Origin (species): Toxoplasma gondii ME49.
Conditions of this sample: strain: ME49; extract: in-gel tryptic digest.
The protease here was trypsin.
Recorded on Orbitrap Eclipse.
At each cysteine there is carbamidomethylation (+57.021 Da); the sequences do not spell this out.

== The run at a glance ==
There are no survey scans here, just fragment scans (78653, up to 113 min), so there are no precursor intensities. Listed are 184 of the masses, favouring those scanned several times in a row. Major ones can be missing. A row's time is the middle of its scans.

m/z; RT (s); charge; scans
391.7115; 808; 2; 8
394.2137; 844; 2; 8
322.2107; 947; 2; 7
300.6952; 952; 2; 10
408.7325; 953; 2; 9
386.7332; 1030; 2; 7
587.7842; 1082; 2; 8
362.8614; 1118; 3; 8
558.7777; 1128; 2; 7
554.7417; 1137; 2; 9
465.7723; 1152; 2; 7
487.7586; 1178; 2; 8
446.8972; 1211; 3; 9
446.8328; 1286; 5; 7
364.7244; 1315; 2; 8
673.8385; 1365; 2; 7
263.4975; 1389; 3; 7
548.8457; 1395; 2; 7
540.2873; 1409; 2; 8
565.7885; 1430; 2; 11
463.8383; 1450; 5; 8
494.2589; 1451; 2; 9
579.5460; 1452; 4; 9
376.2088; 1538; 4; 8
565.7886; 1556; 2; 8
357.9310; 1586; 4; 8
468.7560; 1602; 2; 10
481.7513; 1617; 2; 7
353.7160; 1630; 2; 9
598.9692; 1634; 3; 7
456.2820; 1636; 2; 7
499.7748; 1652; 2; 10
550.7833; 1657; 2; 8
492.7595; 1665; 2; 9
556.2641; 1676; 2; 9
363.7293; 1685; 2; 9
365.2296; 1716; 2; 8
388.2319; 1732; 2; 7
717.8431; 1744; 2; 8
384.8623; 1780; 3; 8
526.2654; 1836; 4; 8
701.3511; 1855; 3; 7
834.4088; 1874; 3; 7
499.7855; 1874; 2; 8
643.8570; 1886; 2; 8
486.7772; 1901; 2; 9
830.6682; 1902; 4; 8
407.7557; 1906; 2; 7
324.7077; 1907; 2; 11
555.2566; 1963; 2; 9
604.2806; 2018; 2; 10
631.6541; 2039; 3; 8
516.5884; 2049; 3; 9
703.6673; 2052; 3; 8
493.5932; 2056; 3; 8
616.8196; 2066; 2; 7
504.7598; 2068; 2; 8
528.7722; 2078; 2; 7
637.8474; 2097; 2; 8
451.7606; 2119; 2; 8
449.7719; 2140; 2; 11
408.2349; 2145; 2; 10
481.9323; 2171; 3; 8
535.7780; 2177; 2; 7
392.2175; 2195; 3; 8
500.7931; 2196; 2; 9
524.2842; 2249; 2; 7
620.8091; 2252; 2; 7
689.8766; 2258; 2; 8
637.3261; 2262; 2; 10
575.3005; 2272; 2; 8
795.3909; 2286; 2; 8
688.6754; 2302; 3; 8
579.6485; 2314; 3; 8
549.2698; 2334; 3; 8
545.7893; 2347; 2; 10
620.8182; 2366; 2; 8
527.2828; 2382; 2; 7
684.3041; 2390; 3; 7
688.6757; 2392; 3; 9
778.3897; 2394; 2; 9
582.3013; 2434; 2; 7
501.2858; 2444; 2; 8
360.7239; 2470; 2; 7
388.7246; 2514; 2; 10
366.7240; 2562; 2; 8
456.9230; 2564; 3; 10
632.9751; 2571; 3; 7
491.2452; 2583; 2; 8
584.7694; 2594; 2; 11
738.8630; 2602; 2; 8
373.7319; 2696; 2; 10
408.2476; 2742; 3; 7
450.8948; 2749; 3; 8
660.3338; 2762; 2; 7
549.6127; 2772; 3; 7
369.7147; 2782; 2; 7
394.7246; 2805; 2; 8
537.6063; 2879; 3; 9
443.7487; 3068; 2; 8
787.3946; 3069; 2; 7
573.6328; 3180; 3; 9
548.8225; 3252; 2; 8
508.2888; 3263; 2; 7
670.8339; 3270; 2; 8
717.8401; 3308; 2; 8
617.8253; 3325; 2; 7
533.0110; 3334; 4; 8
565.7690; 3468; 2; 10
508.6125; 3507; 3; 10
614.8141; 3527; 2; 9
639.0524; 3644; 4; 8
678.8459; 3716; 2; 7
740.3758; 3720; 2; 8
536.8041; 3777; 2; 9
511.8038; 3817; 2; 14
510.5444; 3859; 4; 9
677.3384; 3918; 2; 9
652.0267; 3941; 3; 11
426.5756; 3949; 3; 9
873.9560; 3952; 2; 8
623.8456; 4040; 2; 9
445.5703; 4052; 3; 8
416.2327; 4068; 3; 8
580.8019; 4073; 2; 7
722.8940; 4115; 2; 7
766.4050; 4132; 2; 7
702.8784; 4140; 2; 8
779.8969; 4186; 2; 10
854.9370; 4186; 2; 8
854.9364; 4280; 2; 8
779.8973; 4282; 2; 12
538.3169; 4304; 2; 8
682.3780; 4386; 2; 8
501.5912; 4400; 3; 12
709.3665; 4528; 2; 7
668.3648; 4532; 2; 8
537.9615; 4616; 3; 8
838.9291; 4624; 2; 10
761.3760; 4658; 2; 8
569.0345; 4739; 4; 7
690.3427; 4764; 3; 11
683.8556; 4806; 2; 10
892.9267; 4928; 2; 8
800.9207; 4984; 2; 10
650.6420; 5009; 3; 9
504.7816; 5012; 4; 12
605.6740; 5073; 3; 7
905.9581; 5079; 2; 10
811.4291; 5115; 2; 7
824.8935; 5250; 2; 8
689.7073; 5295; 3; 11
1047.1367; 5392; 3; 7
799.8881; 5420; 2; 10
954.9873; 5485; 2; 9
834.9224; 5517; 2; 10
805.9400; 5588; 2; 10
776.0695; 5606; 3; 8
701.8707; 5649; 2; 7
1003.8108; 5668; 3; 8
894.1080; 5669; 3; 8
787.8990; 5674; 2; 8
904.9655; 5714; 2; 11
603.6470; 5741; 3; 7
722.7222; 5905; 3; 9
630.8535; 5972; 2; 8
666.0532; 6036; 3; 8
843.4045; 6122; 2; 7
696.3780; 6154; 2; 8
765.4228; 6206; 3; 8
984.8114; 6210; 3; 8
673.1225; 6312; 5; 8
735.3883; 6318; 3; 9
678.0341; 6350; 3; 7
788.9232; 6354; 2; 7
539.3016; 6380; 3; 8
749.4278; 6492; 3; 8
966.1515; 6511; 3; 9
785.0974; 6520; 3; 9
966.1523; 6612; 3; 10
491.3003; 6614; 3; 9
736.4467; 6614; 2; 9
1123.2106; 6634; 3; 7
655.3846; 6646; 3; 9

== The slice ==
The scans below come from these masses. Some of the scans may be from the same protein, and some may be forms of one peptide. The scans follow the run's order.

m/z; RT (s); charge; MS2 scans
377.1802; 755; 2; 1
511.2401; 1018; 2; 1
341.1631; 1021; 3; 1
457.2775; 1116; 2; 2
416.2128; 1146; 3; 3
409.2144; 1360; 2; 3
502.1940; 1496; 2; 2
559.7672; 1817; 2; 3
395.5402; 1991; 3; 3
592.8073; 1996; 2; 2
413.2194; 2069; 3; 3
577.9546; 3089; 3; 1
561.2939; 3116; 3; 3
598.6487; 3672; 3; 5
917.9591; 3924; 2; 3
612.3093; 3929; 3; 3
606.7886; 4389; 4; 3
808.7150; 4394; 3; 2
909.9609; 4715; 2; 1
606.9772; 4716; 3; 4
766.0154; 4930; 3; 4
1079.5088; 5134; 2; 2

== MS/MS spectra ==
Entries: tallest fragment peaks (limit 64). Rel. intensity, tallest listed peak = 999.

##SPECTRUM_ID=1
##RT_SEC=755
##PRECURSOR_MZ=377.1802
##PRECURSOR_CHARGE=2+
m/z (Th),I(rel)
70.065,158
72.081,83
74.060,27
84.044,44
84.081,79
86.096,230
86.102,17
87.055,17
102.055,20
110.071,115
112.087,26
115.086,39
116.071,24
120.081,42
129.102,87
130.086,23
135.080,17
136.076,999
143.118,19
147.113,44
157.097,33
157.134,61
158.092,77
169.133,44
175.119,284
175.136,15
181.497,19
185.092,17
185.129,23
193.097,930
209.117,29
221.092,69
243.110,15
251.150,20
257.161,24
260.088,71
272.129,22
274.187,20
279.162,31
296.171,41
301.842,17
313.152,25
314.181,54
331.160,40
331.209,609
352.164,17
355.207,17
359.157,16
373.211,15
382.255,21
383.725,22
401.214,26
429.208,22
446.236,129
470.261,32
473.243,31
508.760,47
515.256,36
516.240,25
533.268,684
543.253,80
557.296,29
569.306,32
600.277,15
Proposed peptide: GYSDGVR 0.99
Protein: Uncharacterized protein (TGME49_286600, S8FBH9)
Identified fragments: 72.081: immonium V | 112.087: immonium R-NH3 | 129.102: GV-CO internal | 136.076: immonium Y | 157.097: GV internal | 158.092: y1-NH3 | 175.119: y1 | 193.097: a2 | 221.092: b2 | 257.161: y2-NH3 | 260.088: SDG internal | 274.187: y2 | 314.181: y3-NH3 | 331.209: y3 | 359.157: SDGV internal | 429.208: y4-NH3 | 446.236: y4 | 515.256: y5-H2O | 516.240: y5-NH3 | 533.268: y5

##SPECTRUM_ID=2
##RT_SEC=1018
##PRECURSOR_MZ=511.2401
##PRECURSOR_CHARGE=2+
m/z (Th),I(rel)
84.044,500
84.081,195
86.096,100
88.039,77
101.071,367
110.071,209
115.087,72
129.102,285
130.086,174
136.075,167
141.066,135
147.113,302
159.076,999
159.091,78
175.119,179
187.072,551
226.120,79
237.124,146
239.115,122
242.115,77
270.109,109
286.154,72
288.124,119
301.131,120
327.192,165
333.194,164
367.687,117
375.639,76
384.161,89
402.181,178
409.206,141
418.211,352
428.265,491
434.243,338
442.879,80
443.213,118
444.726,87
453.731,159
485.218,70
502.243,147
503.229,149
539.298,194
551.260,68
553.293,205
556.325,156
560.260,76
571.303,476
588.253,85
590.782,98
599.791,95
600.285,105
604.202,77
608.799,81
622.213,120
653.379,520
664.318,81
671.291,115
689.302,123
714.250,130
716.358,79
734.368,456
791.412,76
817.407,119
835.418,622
Proposed peptide: DATYHTWK 0.99
Protein: Uncharacterized protein (TGME49_286600, S8FBH9)
Identified fragments: 84.081: immonium K-NH3 | 88.039: a1 | 110.071: immonium H | 129.102: y1-H2O | 130.086: y1-NH3 | 136.075: immonium Y | 147.113: y1 | 159.076: a2 | 159.091: immonium W | 187.072: b2 | 239.115: HT internal | 270.109: b3-H2O | 286.154: y4(2+) | 288.124: b3 | 301.131: YH internal | 333.194: y2 | 367.687: y5(2+) | 402.181: TYH internal | 409.206: y6-H2O(2+) | 418.211: y6(2+) | 434.243: y3 | 444.726: y7-H2O(2+) | 453.731: y7(2+) | 502.243: parent-H2O(2+) | 503.229: TYHT internal | 553.293: y4-H2O | 571.303: y4 | 588.253: b5 | 671.291: b6-H2O | 689.302: b6 | 716.358: y5-H2O | 734.368: y5 | 817.407: y6-H2O | 835.418: y6

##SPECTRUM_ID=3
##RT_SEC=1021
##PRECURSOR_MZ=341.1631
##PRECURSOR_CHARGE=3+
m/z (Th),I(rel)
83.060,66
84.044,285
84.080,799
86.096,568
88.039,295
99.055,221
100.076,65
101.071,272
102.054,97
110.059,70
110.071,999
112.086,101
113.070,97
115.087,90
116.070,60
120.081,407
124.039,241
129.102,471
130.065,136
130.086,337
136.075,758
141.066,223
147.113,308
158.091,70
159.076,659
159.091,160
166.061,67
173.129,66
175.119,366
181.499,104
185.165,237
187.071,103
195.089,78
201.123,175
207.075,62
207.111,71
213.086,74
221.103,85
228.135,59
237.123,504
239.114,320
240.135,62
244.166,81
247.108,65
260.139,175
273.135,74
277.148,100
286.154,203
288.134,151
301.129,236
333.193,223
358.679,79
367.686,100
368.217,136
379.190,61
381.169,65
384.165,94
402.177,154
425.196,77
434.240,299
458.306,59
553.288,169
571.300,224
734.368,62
The same neutral mass as scan 2, in a different charge state and at about the same time. The peaks in common include that scan's b2, y1, y2, y3, y4, y4(2+), y5 and y5(2+).
Proposed peptide: DATYHTWK 0.99
Protein: Uncharacterized protein (TGME49_286600, S8FBH9)
Identified fragments: 84.080: immonium K-NH3 | 88.039: a1 | 110.071: immonium H | 129.102: y1-H2O | 130.086: y1-NH3 | 136.075: immonium Y | 147.113: y1 | 159.076: a2 | 159.091: immonium W | 187.071: b2 | 277.148: y4-H2O(2+) | 286.154: y4(2+) | 333.193: y2 | 358.679: y5-H2O(2+) | 367.686: y5(2+) | 384.165: TYH-H2O internal | 402.177: TYH internal | 425.196: HTW internal | 434.240: y3 | 553.288: y4-H2O | 571.300: y4 | 734.368: y5

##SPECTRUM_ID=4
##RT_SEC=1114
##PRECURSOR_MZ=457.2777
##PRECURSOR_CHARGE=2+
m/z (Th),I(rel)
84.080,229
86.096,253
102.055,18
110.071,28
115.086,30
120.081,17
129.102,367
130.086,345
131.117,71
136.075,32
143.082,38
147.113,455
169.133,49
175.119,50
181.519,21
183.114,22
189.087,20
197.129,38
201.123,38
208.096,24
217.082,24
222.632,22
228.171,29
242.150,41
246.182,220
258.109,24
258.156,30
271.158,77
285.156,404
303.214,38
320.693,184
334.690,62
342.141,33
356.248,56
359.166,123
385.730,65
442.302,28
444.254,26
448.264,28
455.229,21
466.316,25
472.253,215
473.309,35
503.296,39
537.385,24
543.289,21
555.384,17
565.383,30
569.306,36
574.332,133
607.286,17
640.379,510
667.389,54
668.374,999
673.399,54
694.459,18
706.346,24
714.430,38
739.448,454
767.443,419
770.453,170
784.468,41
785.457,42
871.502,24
Proposed peptide: SDRLPVVK 0.99
Protein: Uncharacterized protein (TGME49_286600, S8FBH9)
Identified fragments: 84.080: immonium K-NH3 | 86.096: immonium L/I | 129.102: y1-H2O | 130.086: y1-NH3 | 147.113: y1 | 169.133: PV-CO internal | 197.129: PV internal | 228.171: y2-H2O | 246.182: y2 | 285.156: b5(2+) | 334.690: b6(2+) | 342.141: b3-NH3 | 356.248: y6(2+) | 359.166: b3 | 442.302: y4 | 444.254: a4 | 455.229: b4-NH3 | 466.316: RLPV internal | 472.253: b4 | 555.384: y5 | 569.306: b5 | 640.379: a6 | 668.374: b6 | 694.459: y6-NH3 | 739.448: a7 | 767.443: b7

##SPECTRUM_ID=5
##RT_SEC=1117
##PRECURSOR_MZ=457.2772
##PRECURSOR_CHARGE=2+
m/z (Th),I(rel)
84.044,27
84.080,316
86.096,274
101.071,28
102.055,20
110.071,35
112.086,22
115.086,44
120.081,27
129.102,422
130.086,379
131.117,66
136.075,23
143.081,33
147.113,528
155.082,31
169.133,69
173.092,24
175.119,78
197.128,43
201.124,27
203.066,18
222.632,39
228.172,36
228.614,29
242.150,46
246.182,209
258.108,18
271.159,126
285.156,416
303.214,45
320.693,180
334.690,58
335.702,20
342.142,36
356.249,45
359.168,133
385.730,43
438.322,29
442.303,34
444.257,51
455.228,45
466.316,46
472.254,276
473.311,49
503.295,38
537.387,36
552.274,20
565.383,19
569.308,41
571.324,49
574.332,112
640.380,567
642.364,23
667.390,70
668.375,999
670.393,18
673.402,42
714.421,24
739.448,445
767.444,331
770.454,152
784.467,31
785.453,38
The same precursor as scan 4 and at about the same time. Recurring here: scan 4's b5(2+), b6, b6(2+), b7, y1, y2, y4 and y6(2+).
Proposed peptide: SDRLPVVK 0.99
Protein: Uncharacterized protein (TGME49_286600, S8FBH9)
Identified fragments: 84.080: immonium K-NH3 | 86.096: immonium L/I | 112.086: immonium R-NH3 | 129.102: y1-H2O | 130.086: y1-NH3 | 147.113: y1 | 169.133: PV-CO internal | 197.128: PV internal | 203.066: b2 | 228.172: y2-H2O | 246.182: y2 | 285.156: b5(2+) | 334.690: b6(2+) | 342.142: b3-NH3 | 356.249: y6(2+) | 359.168: b3 | 442.303: y4 | 444.257: a4 | 455.228: b4-NH3 | 466.316: RLPV internal | 472.254: b4 | 552.274: b5-NH3 | 569.308: b5 | 640.380: a6 | 668.375: b6 | 739.448: a7 | 767.444: b7

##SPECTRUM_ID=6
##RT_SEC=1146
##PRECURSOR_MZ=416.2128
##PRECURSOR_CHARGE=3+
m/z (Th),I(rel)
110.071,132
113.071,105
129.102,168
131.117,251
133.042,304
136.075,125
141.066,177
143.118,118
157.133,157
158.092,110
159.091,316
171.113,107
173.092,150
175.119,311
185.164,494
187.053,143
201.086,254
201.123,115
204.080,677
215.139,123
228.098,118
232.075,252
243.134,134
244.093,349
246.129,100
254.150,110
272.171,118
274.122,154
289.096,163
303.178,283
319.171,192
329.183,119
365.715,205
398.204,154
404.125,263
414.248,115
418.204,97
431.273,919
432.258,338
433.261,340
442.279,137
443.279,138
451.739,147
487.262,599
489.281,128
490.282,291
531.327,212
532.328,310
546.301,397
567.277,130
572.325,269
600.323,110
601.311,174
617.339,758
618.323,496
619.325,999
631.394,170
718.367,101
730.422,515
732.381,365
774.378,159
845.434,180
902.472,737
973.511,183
Proposed peptide: ICAGDLADQRK 0.99
Protein: Uncharacterized protein (TGME49_286600, S8FBH9)
Identified fragments: 129.102: y1-H2O | 133.042: immonium C(cam) | 244.093: AGD internal | 246.129: a2 | 274.122: b2 | 289.096: CAG internal | 365.715: y6(2+) | 404.125: CAGD internal | 414.248: y3-NH3 | 431.273: y3 | 451.739: y8(2+) | 487.262: y9(2+) | 546.301: y4 | 567.277: y10(2+) | 617.339: y5 | 730.422: y6 | 902.472: y8 | 973.511: y9

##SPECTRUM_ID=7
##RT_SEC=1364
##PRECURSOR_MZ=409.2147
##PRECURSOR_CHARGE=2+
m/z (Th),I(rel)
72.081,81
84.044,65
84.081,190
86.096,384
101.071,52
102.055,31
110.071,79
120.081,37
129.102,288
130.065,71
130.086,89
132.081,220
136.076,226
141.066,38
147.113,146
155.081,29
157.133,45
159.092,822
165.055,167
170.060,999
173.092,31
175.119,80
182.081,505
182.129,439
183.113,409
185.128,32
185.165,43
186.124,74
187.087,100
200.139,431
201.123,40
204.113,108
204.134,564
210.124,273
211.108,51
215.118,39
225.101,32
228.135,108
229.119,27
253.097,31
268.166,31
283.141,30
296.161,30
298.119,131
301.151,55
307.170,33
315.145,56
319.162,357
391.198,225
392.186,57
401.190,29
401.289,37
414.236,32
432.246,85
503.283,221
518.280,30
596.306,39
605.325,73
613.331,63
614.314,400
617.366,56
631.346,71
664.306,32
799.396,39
Proposed peptide: WQAIDGK 0.99
Protein: Uncharacterized protein (TGME49_286600, S8FBH9)
Identified fragments: 84.044: immonium Q-NH3 | 84.081: immonium K-NH3 | 86.096: immonium L/I | 101.071: immonium Q | 129.102: y1-H2O | 130.086: y1-NH3 | 147.113: y1 | 159.092: immonium W | 186.124: y2-H2O | 204.134: y2 | 298.119: b2-NH3 | 301.151: y3-H2O | 307.170: y6-H2O(2+) | 315.145: b2 | 319.162: y3 | 414.236: y4-H2O | 432.246: y4 | 503.283: y5 | 613.331: y6-H2O | 614.314: y6-NH3 | 631.346: y6

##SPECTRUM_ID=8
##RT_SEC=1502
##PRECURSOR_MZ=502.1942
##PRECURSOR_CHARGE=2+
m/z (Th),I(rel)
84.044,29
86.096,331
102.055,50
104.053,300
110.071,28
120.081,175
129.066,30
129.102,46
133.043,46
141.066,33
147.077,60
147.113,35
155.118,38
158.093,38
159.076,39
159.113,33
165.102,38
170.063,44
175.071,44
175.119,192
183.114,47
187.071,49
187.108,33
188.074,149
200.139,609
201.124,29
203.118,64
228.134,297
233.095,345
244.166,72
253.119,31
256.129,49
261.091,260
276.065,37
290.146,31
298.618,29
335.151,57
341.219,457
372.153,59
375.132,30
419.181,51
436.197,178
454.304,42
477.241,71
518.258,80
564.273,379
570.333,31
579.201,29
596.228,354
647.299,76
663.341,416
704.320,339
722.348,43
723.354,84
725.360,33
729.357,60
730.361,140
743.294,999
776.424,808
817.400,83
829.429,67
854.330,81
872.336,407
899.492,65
Proposed peptide: MEFCTCR 0.99
Protein: Uncharacterized protein (TGME49_286600, S8FBH9)
Identified fragments: 84.044: immonium E-H2O | 102.055: immonium E | 104.053: immonium M | 120.081: immonium F | 133.043: immonium C(cam) | 158.093: y1-NH3 | 175.119: y1 | 233.095: a2 | 261.091: b2 | 298.618: y4(2+) | 335.151: y2 | 372.153: y5(2+) | 436.197: y3 | 579.201: y4-NH3 | 596.228: y4 | 743.294: y5 | 854.330: y6-H2O | 872.336: y6
Probably co-isolated: ADLGEVEDR (2+, m/z 502.24): 187.071: b2 | 290.146: y2 | 518.258: y4 | 647.299: y5 | 704.320: y6 | 817.400: y7

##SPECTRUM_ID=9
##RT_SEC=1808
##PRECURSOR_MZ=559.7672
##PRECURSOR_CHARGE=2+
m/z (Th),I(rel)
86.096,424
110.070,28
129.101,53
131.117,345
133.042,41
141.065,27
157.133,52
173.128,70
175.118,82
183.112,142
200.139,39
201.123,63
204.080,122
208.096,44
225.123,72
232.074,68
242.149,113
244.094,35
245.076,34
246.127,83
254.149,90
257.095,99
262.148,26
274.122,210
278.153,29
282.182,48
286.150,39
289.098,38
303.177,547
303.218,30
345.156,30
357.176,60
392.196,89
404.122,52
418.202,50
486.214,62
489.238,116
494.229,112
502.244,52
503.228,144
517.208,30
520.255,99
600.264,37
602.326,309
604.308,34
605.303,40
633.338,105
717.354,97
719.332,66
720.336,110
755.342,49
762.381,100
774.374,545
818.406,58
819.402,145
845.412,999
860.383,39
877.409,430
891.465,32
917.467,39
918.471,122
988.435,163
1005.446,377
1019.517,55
Against scan 6, this peptide measures about 128.10 Da lighter. Recurring here: that scan's b2. Shifted by that mass: that scan's y3 to 303.177 (y2 here), y4 to 418.202 (y3 here), y5 to 489.238 (y4 here), y6 to 602.326 (y5 here), y8 to 774.374 (y7 here).
Proposed peptide: ICAGDLADQR 0.99
Protein: Uncharacterized protein (TGME49_286600, S8FBH9)
Identified fragments: 86.096: immonium L/I | 133.042: immonium C(cam) | 175.118: y1 | 204.080: CA-CO internal | 232.074: CA internal | 244.094: DQ internal | 246.127: a2 | 274.122: b2 | 286.150: y2-NH3 | 289.098: CAG internal | 303.177: y2 | 345.156: b3 | 357.176: AGDL internal | 404.122: CAGD internal | 418.202: y3 | 489.238: y4 | 503.228: y9(2+) | 517.208: b5 | 602.326: y5 | 717.354: y6 | 774.374: y7 | 845.412: y8 | 1005.446: y9

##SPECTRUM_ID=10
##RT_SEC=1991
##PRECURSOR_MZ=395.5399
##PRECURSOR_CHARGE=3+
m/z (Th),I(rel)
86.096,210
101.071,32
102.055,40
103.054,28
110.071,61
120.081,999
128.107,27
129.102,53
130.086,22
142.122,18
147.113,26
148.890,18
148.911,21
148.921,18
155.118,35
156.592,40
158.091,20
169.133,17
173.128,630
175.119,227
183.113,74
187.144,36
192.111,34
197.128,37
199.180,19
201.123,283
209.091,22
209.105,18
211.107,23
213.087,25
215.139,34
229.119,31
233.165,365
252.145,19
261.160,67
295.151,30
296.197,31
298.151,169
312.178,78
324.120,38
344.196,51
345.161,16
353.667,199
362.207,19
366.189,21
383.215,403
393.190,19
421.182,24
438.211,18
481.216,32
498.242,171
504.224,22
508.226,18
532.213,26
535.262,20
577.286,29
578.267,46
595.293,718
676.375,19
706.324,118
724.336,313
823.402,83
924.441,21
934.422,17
Proposed peptide: FLTVEPDAHR 0.99
Protein: Uncharacterized protein (TGME49_286600, S8FBH9)
Identified fragments: 86.096: immonium L/I | 102.055: immonium E | 110.071: immonium H | 120.081: immonium F | 156.592: y2(2+) | 158.091: y1-NH3 | 173.128: TV-CO internal | 175.119: y1 | 183.113: TV-H2O internal | 187.144: LT-CO internal | 192.111: y3(2+) | 197.128: LT-H2O internal | 201.123: TV internal | 209.105: AH internal | 211.107: VE-H2O internal | 213.087: PD internal | 215.139: LT internal | 229.119: VE internal | 233.165: a2 | 261.160: b2 | 295.151: y2-NH3 | 298.151: y5(2+) | 312.178: y2 | 344.196: b3-H2O | 353.667: y6-H2O(2+) | 362.207: b3 | 366.189: y3-NH3 | 383.215: y3 | 421.182: PDAH internal | 481.216: y4-NH3 | 498.242: y4 | 577.286: y5-H2O | 578.267: y5-NH3 | 595.293: y5 | 706.324: y6-H2O | 724.336: y6 | 823.402: y7

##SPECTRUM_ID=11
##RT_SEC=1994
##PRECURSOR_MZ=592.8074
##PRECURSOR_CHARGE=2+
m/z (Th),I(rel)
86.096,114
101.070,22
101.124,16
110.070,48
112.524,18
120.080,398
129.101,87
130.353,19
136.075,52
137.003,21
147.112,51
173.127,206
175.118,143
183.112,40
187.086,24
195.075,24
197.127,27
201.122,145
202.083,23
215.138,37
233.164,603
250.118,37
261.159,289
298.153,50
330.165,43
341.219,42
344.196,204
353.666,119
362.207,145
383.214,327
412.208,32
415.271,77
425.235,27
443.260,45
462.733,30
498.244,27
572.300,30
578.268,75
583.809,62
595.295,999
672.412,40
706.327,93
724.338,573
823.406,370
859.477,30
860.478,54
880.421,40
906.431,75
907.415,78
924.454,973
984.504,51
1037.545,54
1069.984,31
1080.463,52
The same neutral mass as scan 10, in a different charge state and at about the same time. The peaks in common include scan 10's b3, y1, y3, y4, y5, y5(2+), y6 and y7.
Proposed peptide: FLTVEPDAHR 0.99
Protein: Uncharacterized protein (TGME49_286600, S8FBH9)
Identified fragments: 86.096: immonium L/I | 110.070: immonium H | 120.080: immonium F | 173.127: TV-CO internal | 175.118: y1 | 183.112: TV-H2O internal | 197.127: LT-H2O internal | 201.122: TV internal | 215.138: LT internal | 233.164: a2 | 261.159: b2 | 298.153: y5(2+) | 330.165: TVE internal | 344.196: b3-H2O | 353.666: y6-H2O(2+) | 362.207: b3 | 383.214: y3 | 412.208: y7(2+) | 443.260: b4-H2O | 462.733: y8(2+) | 498.244: y4 | 572.300: b5-H2O | 578.268: y5-NH3 | 583.809: parent-H2O(2+) | 595.295: y5 | 706.327: y6-H2O | 724.338: y6 | 823.406: y7 | 906.431: y8-H2O | 907.415: y8-NH3 | 924.454: y8 | 1037.545: y9

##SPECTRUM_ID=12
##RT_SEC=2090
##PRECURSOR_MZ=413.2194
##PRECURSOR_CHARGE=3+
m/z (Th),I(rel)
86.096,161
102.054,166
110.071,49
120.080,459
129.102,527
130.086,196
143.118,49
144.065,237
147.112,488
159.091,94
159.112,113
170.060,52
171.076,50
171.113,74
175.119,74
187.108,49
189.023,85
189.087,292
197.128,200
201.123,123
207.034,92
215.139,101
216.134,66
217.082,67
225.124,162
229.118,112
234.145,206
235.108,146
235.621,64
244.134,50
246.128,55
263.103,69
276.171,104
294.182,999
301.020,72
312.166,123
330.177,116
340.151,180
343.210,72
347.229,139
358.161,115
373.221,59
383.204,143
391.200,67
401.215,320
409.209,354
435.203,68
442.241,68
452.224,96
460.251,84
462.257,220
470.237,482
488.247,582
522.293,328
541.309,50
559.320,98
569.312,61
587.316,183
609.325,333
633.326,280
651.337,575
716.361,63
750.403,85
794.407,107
Proposed peptide: KGGSASVELDFK 0.99
Protein: Uncharacterized protein (TGME49_286600, S8FBH9)
Identified fragments: 86.096: immonium L/I | 102.054: immonium E | 120.080: immonium F | 129.102: y1-H2O | 130.086: y1-NH3 | 147.112: y1 | 159.112: SV-CO internal | 187.108: SV internal | 201.123: VE-CO internal | 229.118: VE internal | 235.108: DF-CO internal | 235.621: b6-H2O(2+) | 263.103: DF internal | 276.171: y2-H2O | 294.182: y2 | 312.166: b4-H2O | 330.177: b4 | 340.151: ELD-H2O internal | 358.161: ELD internal | 373.221: a5 | 383.204: b5-H2O | 391.200: y3-H2O | 401.215: b5 | 409.209: y3 | 460.251: a6 | 470.237: b6-H2O | 488.247: b6 | 522.293: y4 | 559.320: a7 | 587.316: b7 | 633.326: y5-H2O | 651.337: y5 | 716.361: b8 | 750.403: y6

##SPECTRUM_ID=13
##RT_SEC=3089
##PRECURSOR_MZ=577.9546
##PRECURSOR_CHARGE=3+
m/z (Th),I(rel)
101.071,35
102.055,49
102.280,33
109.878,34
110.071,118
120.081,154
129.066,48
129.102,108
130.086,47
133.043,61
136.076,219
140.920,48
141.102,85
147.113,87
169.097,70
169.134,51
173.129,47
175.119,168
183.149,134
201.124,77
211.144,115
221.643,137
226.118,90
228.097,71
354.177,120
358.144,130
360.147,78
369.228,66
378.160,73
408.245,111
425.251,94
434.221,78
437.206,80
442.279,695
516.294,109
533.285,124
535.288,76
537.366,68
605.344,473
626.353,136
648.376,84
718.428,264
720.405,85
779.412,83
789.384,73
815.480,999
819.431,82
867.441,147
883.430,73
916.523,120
Proposed peptide: GSTGCPAGQTPLYPAVR 0.90
Protein: Uncharacterized protein (TGME49_286600, S8FBH9)
Identified fragments: 101.071: immonium Q | 129.066: AG internal | 133.043: immonium C(cam) | 136.076: immonium Y | 141.102: PA-CO internal | 169.097: PA internal | 175.119: y1 | 183.149: PL-CO internal | 211.144: PL internal | 221.643: y4(2+) | 226.118: PAG internal | 228.097: b3-H2O | 354.177: PAGQ internal | 408.245: y7(2+) | 425.251: y4-NH3 | 442.279: y4 | 605.344: y5 | 626.353: y12-H2O(2+) | 718.428: y6 | 815.480: y7 | 916.523: y8

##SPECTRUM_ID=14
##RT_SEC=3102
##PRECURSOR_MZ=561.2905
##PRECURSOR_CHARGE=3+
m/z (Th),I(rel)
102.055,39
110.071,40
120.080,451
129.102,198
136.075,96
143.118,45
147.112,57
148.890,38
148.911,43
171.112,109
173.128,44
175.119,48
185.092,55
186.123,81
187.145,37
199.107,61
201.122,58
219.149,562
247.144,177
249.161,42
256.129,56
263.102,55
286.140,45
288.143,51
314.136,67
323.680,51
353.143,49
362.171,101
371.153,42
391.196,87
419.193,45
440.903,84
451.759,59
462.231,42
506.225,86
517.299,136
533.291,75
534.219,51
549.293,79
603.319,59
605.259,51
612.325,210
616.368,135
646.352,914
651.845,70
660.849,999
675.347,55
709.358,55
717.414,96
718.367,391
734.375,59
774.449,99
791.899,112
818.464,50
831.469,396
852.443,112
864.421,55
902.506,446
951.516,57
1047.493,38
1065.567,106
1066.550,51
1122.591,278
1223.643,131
Proposed peptide: VFDPTGYAGKPSLSSR 0.99
Protein: Uncharacterized protein (TGME49_286600, S8FBH9)
Identified fragments: 120.080: immonium F | 136.075: immonium Y | 171.112: PT-CO internal | 173.128: SL-CO internal | 175.119: y1 | 185.092: PS internal | 186.123: GK internal | 199.107: PT internal | 201.122: SL internal | 219.149: a2 | 247.144: b2 | 256.129: PTG internal | 263.102: FD internal | 314.136: DPT internal | 323.680: y6(2+) | 362.171: b3 | 419.193: PTGY internal | 440.903: y13(3+) | 451.759: y9(2+) | 533.291: y10(2+) | 549.293: y5 | 603.319: y12-H2O(2+) | 612.325: y12(2+) | 646.352: y6 | 651.845: y13-H2O(2+) | 660.849: y13(2+) | 709.358: y14-H2O(2+) | 718.367: y14(2+) | 774.449: y7 | 791.899: y15(2+) | 831.469: y8 | 902.506: y9 | 1065.567: y10 | 1122.591: y11 | 1223.643: y12
Probably co-isolated: KVYLDDETTVEQLK (3+, m/z 560.96): 147.112: y1 | 517.299: y4 | 616.368: y5 | 717.414: y6 | 734.375: b6 | 818.464: y7

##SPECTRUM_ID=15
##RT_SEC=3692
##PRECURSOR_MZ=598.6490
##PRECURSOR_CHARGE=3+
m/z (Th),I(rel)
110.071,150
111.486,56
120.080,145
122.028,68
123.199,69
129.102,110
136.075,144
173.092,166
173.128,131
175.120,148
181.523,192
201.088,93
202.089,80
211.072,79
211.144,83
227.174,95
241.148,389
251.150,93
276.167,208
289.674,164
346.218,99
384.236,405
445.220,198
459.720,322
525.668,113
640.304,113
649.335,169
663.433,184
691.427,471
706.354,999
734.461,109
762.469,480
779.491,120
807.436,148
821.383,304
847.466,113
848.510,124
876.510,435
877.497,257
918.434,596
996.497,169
Proposed peptide: NRLPPLANPDGPFETR 0.99
Protein: Uncharacterized protein (TGME49_286600, S8FBH9)
Identified fragments: 120.080: immonium F | 175.120: y1 | 211.144: LP internal | 241.148: b4(2+) | 276.167: y2 | 289.674: b5(2+) | 346.218: b6(2+) | 384.236: b3 | 459.720: y8(2+) | 649.335: y5 | 663.433: a6 | 691.427: b6 | 706.354: y6 | 762.469: b7 | 821.383: y7 | 848.510: a8 | 876.510: b8 | 918.434: y8

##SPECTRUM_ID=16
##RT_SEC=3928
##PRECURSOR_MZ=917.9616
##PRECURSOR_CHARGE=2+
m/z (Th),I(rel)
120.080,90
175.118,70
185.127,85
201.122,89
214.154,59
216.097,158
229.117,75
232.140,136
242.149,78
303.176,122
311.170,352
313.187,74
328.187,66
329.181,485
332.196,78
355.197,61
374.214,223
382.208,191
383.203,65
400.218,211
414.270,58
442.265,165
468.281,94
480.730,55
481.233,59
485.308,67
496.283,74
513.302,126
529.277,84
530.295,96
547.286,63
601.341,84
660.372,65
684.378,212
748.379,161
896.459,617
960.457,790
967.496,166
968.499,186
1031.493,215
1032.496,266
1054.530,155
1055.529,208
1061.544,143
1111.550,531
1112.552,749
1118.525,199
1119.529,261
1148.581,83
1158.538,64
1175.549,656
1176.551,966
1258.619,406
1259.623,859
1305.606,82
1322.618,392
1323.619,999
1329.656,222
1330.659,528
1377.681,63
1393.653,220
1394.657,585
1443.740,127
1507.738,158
Proposed peptide: LSQLAFGSAPDM(+15.99)AGVAAGR 0.99
Protein: Uncharacterized protein (TGME49_286600, S8FBH9)
Identified fragments: 120.080: immonium F | 175.118: y1 | 201.122: b2 | 216.097: GSA internal | 232.140: y2 | 242.149: VAA internal | 303.176: y3 | 311.170: b3-H2O | 313.187: QLA internal | 329.181: b3 | 332.196: LAF internal | 374.214: y4 | 400.218: SQLA internal | 414.270: a4 | 442.265: b4 | 480.730: y10(2+) | 481.233: y10(2+) iso1 | 485.308: a5 | 496.283: b5-NH3 | 513.302: b5 | 601.341: y7 | 660.372: b6 | 684.378: y8-CH4SO | 748.379: y8 | 896.459: y10-CH4SO | 960.457: y10 | 967.496: y11-CH4SO | 968.499: y11-CH4SO iso1 | 1031.493: y11 | 1032.496: y11 iso1 | 1054.530: y12-CH4SO | 1111.550: y13-CH4SO | 1118.525: y12 | 1119.529: y12 iso1 | 1175.549: y13 | 1258.619: y14-CH4SO | 1305.606: b13 | 1322.618: y14 | 1329.656: y15-CH4SO | 1393.653: y15

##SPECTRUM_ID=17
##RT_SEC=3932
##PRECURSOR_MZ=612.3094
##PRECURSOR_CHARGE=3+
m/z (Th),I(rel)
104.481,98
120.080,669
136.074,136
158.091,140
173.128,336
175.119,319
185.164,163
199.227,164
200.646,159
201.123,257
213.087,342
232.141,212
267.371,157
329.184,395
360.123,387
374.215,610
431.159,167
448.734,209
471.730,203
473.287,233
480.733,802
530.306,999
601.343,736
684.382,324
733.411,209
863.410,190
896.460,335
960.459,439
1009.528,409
Same neutral mass as scan 16, in a different charge state and at about the same time. Recurring here: that scan's b2, b3, y1, y2, y4, y7, y10 and y10(2+).
Proposed peptide: LSQLAFGSAPDM(+15.99)AGVAAGR 0.99
Protein: Uncharacterized protein (TGME49_286600, S8FBH9)
Identified fragments: 120.080: immonium F | 158.091: y1-NH3 | 173.128: a2 | 175.119: y1 | 201.123: b2 | 213.087: PD internal | 232.141: y2 | 329.184: b3 | 360.123: PDM(+15.99) internal | 374.215: y4 | 431.159: APDM(+15.99) internal | 448.734: y10-CH4SO(2+) | 471.730: y10-H2O(2+) | 473.287: y5 | 480.733: y10(2+) | 530.306: y6 | 601.343: y7 | 684.382: y8-CH4SO | 863.410: y9 | 896.460: y10-CH4SO | 960.459: y10

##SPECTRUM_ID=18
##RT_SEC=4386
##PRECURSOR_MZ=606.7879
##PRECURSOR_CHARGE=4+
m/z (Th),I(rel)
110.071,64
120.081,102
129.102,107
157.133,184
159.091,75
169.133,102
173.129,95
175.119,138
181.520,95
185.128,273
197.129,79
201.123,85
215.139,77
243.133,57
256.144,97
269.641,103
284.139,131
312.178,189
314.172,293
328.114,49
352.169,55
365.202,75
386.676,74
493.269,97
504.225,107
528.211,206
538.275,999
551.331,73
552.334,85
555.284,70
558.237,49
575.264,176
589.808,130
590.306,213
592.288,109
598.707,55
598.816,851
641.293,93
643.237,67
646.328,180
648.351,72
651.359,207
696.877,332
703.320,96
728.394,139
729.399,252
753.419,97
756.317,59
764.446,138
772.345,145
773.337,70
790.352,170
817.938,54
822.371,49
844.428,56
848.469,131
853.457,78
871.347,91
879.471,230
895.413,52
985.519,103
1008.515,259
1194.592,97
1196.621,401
Proposed peptide: KNTCAQSIDDPWEDIIPEHR 0.99
Protein: Uncharacterized protein (TGME49_286600, S8FBH9)
Identified fragments: 110.071: immonium H | 159.091: immonium W | 175.119: y1 | 269.641: y4(2+) | 312.178: y2 | 328.114: DDP internal | 386.676: b7-H2O(2+) | 504.225: b4 | 528.211: DPWE internal | 538.275: y4 | 558.237: b5-NH3 | 575.264: b5 | 641.293: PWEDI internal | 646.328: y10(2+) | 651.359: y5 | 703.320: b6 | 764.446: y6 | 772.345: b7-H2O | 773.337: b13(2+) | 790.352: b7 | 879.471: y7 | 1008.515: y8 | 1194.592: y9

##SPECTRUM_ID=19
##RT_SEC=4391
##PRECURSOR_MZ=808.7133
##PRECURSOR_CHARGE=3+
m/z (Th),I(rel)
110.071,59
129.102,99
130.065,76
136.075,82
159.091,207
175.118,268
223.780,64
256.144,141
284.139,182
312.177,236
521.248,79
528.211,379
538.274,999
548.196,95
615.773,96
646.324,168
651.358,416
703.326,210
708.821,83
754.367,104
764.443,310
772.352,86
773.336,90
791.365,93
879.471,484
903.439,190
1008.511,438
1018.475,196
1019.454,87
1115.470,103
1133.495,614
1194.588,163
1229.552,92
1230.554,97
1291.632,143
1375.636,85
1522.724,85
The same neutral mass as scan 18, at another charge and at about the same time. Recurring here: that scan's y2, y4, y5, y6, y7, y8, y9 and y10(2+).
Proposed peptide: KNTCAQSIDDPWEDIIPEHR 0.99
Protein: Uncharacterized protein (TGME49_286600, S8FBH9)
Identified fragments: 110.071: immonium H | 159.091: immonium W | 175.118: y1 | 256.144: PW-CO internal | 284.139: PW internal | 312.177: y2 | 521.248: y4-NH3 | 528.211: DPWE internal | 538.274: y4 | 615.773: b11(2+) | 646.324: y10(2+) | 651.358: y5 | 703.326: b6 | 708.821: b12(2+) | 764.443: y6 | 772.352: b7-H2O | 773.336: b13(2+) | 879.471: y7 | 903.439: b8 | 1008.511: y8 | 1018.475: b9 | 1115.470: b10-H2O | 1133.495: b10 | 1194.588: y9 | 1230.554: b11 | 1291.632: y10

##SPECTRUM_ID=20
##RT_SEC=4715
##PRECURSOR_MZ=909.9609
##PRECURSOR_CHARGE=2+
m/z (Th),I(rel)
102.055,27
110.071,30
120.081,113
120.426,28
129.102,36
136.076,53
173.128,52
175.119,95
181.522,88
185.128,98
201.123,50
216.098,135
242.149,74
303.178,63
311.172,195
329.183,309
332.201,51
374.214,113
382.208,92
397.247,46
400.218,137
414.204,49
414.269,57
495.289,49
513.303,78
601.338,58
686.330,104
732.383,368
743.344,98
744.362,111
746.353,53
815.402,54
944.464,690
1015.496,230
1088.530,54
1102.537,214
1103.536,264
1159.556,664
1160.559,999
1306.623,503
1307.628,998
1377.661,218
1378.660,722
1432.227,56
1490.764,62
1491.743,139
Compared with scan 17, the neutral mass is about 16.00 Da lighter. Recurring here: scan 17's b2, b3, y1, y4 and y7. Moved by the same mass: that scan's y10 to 944.464.
Proposed peptide: LSQLAFGSAPDMAGVAAGR 0.99
Protein: Uncharacterized protein (TGME49_286600, S8FBH9)
Identified fragments: 120.081: immonium F | 173.128: a2 | 175.119: y1 | 185.128: LA internal | 201.123: b2 | 216.098: SQ internal | 242.149: QL internal | 303.178: y3 | 311.172: b3-H2O | 329.183: b3 | 374.214: y4 | 400.218: SQLA internal | 495.289: b5-H2O | 513.303: b5 | 601.338: y7 | 732.383: y8 | 944.464: y10 | 1015.496: y11 | 1102.537: y12 | 1103.536: y12 iso1 | 1159.556: y13 | 1306.623: y14 | 1377.661: y15

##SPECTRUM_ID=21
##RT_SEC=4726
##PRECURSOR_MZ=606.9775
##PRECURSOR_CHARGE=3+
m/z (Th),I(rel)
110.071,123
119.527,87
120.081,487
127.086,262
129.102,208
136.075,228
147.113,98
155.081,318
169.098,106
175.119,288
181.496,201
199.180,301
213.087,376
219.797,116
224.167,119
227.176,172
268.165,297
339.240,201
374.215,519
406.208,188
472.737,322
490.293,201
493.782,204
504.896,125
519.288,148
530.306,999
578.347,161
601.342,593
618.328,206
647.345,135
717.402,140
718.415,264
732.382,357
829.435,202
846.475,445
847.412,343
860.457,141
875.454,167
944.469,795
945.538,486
The same neutral mass as scan 20, in a different charge state and at about the same time. The peaks in common include that scan's y1, y4, y7, y8 and y10.
Proposed peptide: LSQLAFGSAPDMAGVAAGR 0.90
Protein: Uncharacterized protein (TGME49_286600, S8FBH9)
Identified fragments: 120.081: immonium F | 169.098: AP internal | 175.119: y1 | 213.087: PD internal | 374.215: y4 | 472.737: y10(2+) | 530.306: y6 | 601.342: y7 | 717.402: b7 | 732.382: y8 | 847.412: y9 | 875.454: b9 | 944.469: y10

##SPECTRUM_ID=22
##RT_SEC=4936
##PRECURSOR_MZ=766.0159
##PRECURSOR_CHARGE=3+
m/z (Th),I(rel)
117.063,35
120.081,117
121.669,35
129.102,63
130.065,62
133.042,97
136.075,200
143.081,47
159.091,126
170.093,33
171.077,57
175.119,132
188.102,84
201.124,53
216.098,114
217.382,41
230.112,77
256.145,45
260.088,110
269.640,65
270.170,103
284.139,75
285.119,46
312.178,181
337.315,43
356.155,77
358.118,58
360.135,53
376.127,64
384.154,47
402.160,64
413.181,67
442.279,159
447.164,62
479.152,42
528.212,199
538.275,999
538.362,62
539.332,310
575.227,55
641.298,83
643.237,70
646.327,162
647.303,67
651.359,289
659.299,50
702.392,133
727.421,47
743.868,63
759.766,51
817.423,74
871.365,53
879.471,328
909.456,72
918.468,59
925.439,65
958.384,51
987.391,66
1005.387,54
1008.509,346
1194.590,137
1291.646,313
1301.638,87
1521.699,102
Compared with scan 19, the neutral mass is about 128.09 Da lighter. The peaks in common include that scan's y2, y4, y5, y7, y8, y9, y10 and y10(2+). Shifted by that mass: that scan's b6 to 575.227 (b5 here), b10 to 1005.387 (b9 here).
Proposed peptide: NTCAQSIDDPWEDIIPEHR 0.99
Protein: Uncharacterized protein (TGME49_286600, S8FBH9)
Identified fragments: 133.042: immonium C(cam) | 159.091: immonium W | 175.119: y1 | 188.102: a2 | 201.124: SI internal | 216.098: b2 | 256.145: PW-CO internal | 269.640: y4(2+) | 284.139: PW internal | 312.178: y2 | 358.118: b3-H2O | 360.135: CAQ internal | 376.127: b3 | 413.181: PWE internal | 447.164: b4 | 528.212: DPWE internal | 538.275: y4 | 575.227: b5 | 641.298: PWEDI internal | 646.327: y10(2+) | 651.359: y5 | 879.471: y7 | 925.439: y15(2+) | 987.391: b9-H2O | 1005.387: b9 | 1008.509: y8 | 1194.590: y9 | 1291.646: y10 | 1521.699: y12

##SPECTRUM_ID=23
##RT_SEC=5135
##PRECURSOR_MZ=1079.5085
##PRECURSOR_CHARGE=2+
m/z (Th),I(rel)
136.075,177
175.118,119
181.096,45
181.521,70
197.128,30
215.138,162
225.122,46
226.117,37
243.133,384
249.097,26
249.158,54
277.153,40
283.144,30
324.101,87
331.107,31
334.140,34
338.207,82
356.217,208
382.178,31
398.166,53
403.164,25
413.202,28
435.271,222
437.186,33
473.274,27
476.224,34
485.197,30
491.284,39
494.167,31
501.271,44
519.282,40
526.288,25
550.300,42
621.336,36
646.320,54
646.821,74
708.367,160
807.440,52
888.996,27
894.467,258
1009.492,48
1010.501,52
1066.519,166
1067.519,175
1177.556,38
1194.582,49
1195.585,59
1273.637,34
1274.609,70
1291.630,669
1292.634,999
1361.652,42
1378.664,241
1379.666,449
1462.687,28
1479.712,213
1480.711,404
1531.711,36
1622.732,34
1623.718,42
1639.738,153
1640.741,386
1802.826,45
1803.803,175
Proposed peptide: ELLYCTSPQGDSVSADFLR 0.99
Protein: Uncharacterized protein (TGME49_286600, S8FBH9)
Identified fragments: 136.075: immonium Y | 175.118: y1 | 215.138: a2 | 225.122: b2-H2O | 226.117: PQ internal | 243.133: b2 | 249.158: LY-CO internal | 277.153: LY internal | 324.101: YC internal | 334.140: ADF internal | 338.207: b3-H2O | 356.217: b3 | 398.166: PQGD internal | 435.271: y3 | 437.186: LYC internal | 485.197: PQGDS internal | 491.284: a4 | 501.271: b4-H2O | 519.282: b4 | 550.300: y4 | 621.336: y5 | 646.320: y12(2+) | 646.821: y12(2+) iso1 | 708.367: y6 | 807.440: y7 | 894.467: y8 | 1009.492: y9 | 1010.501: y9 iso1 | 1066.519: y10 | 1067.519: y10 iso1 | 1177.556: y11-NH3 | 1194.582: y11 | 1195.585: y11 iso1 | 1273.637: y12-H2O | 1274.609: y12-NH3 | 1291.630: y12 | 1292.634: y12 iso1 | 1361.652: y13-NH3 | 1378.664: y13 | 1462.687: y14-NH3 | 1479.712: y14 | 1622.732: y15-NH3 | 1639.738: y15 | 1802.826: y16

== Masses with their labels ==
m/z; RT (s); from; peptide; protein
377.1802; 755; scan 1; GYSDGVR; Uncharacterized protein (S8FBH9)
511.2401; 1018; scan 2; DATYHTWK; Uncharacterized protein (S8FBH9)
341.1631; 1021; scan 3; DATYHTWK; Uncharacterized protein (S8FBH9)
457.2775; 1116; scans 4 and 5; SDRLPVVK; Uncharacterized protein (S8FBH9)
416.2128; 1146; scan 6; ICAGDLADQRK; Uncharacterized protein (S8FBH9)
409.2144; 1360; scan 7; WQAIDGK; Uncharacterized protein (S8FBH9)
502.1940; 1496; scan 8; MEFCTCR; Uncharacterized protein (S8FBH9)
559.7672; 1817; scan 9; ICAGDLADQR; Uncharacterized protein (S8FBH9)
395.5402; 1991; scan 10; FLTVEPDAHR; Uncharacterized protein (S8FBH9)
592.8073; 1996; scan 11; FLTVEPDAHR; Uncharacterized protein (S8FBH9)
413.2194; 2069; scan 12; KGGSASVELDFK; Uncharacterized protein (S8FBH9)
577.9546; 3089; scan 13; GSTGCPAGQTPLYPAVR; Uncharacterized protein (S8FBH9)
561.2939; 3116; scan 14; VFDPTGYAGKPSLSSR; Uncharacterized protein (S8FBH9)
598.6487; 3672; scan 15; NRLPPLANPDGPFETR; Uncharacterized protein (S8FBH9)
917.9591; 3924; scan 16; LSQLAFGSAPDM(+15.99)AGVAAGR; Uncharacterized protein (S8FBH9)
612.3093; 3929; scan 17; LSQLAFGSAPDM(+15.99)AGVAAGR; Uncharacterized protein (S8FBH9)
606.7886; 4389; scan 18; KNTCAQSIDDPWEDIIPEHR; Uncharacterized protein (S8FBH9)
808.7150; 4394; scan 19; KNTCAQSIDDPWEDIIPEHR; Uncharacterized protein (S8FBH9)
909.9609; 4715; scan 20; LSQLAFGSAPDMAGVAAGR; Uncharacterized protein (S8FBH9)
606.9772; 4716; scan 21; LSQLAFGSAPDMAGVAAGR; Uncharacterized protein (S8FBH9)
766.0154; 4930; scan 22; NTCAQSIDDPWEDIIPEHR; Uncharacterized protein (S8FBH9)
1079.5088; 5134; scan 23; ELLYCTSPQGDSVSADFLR; Uncharacterized protein (S8FBH9)

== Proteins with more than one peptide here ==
- Scans 1, 2, 3, 4, 5, 6, 7, 8, 9, 10, 11, 12, 13, 14, 15, 16, 17, 18, 19, 20, 21, 22 and 23: 16 peptides of Uncharacterized protein (TGME49_286600, S8FBH9). These scans cover residues 21-56, 60-78, 95-137, 146-156, 162-187, 192-199 and 218-251 of its 388 residues.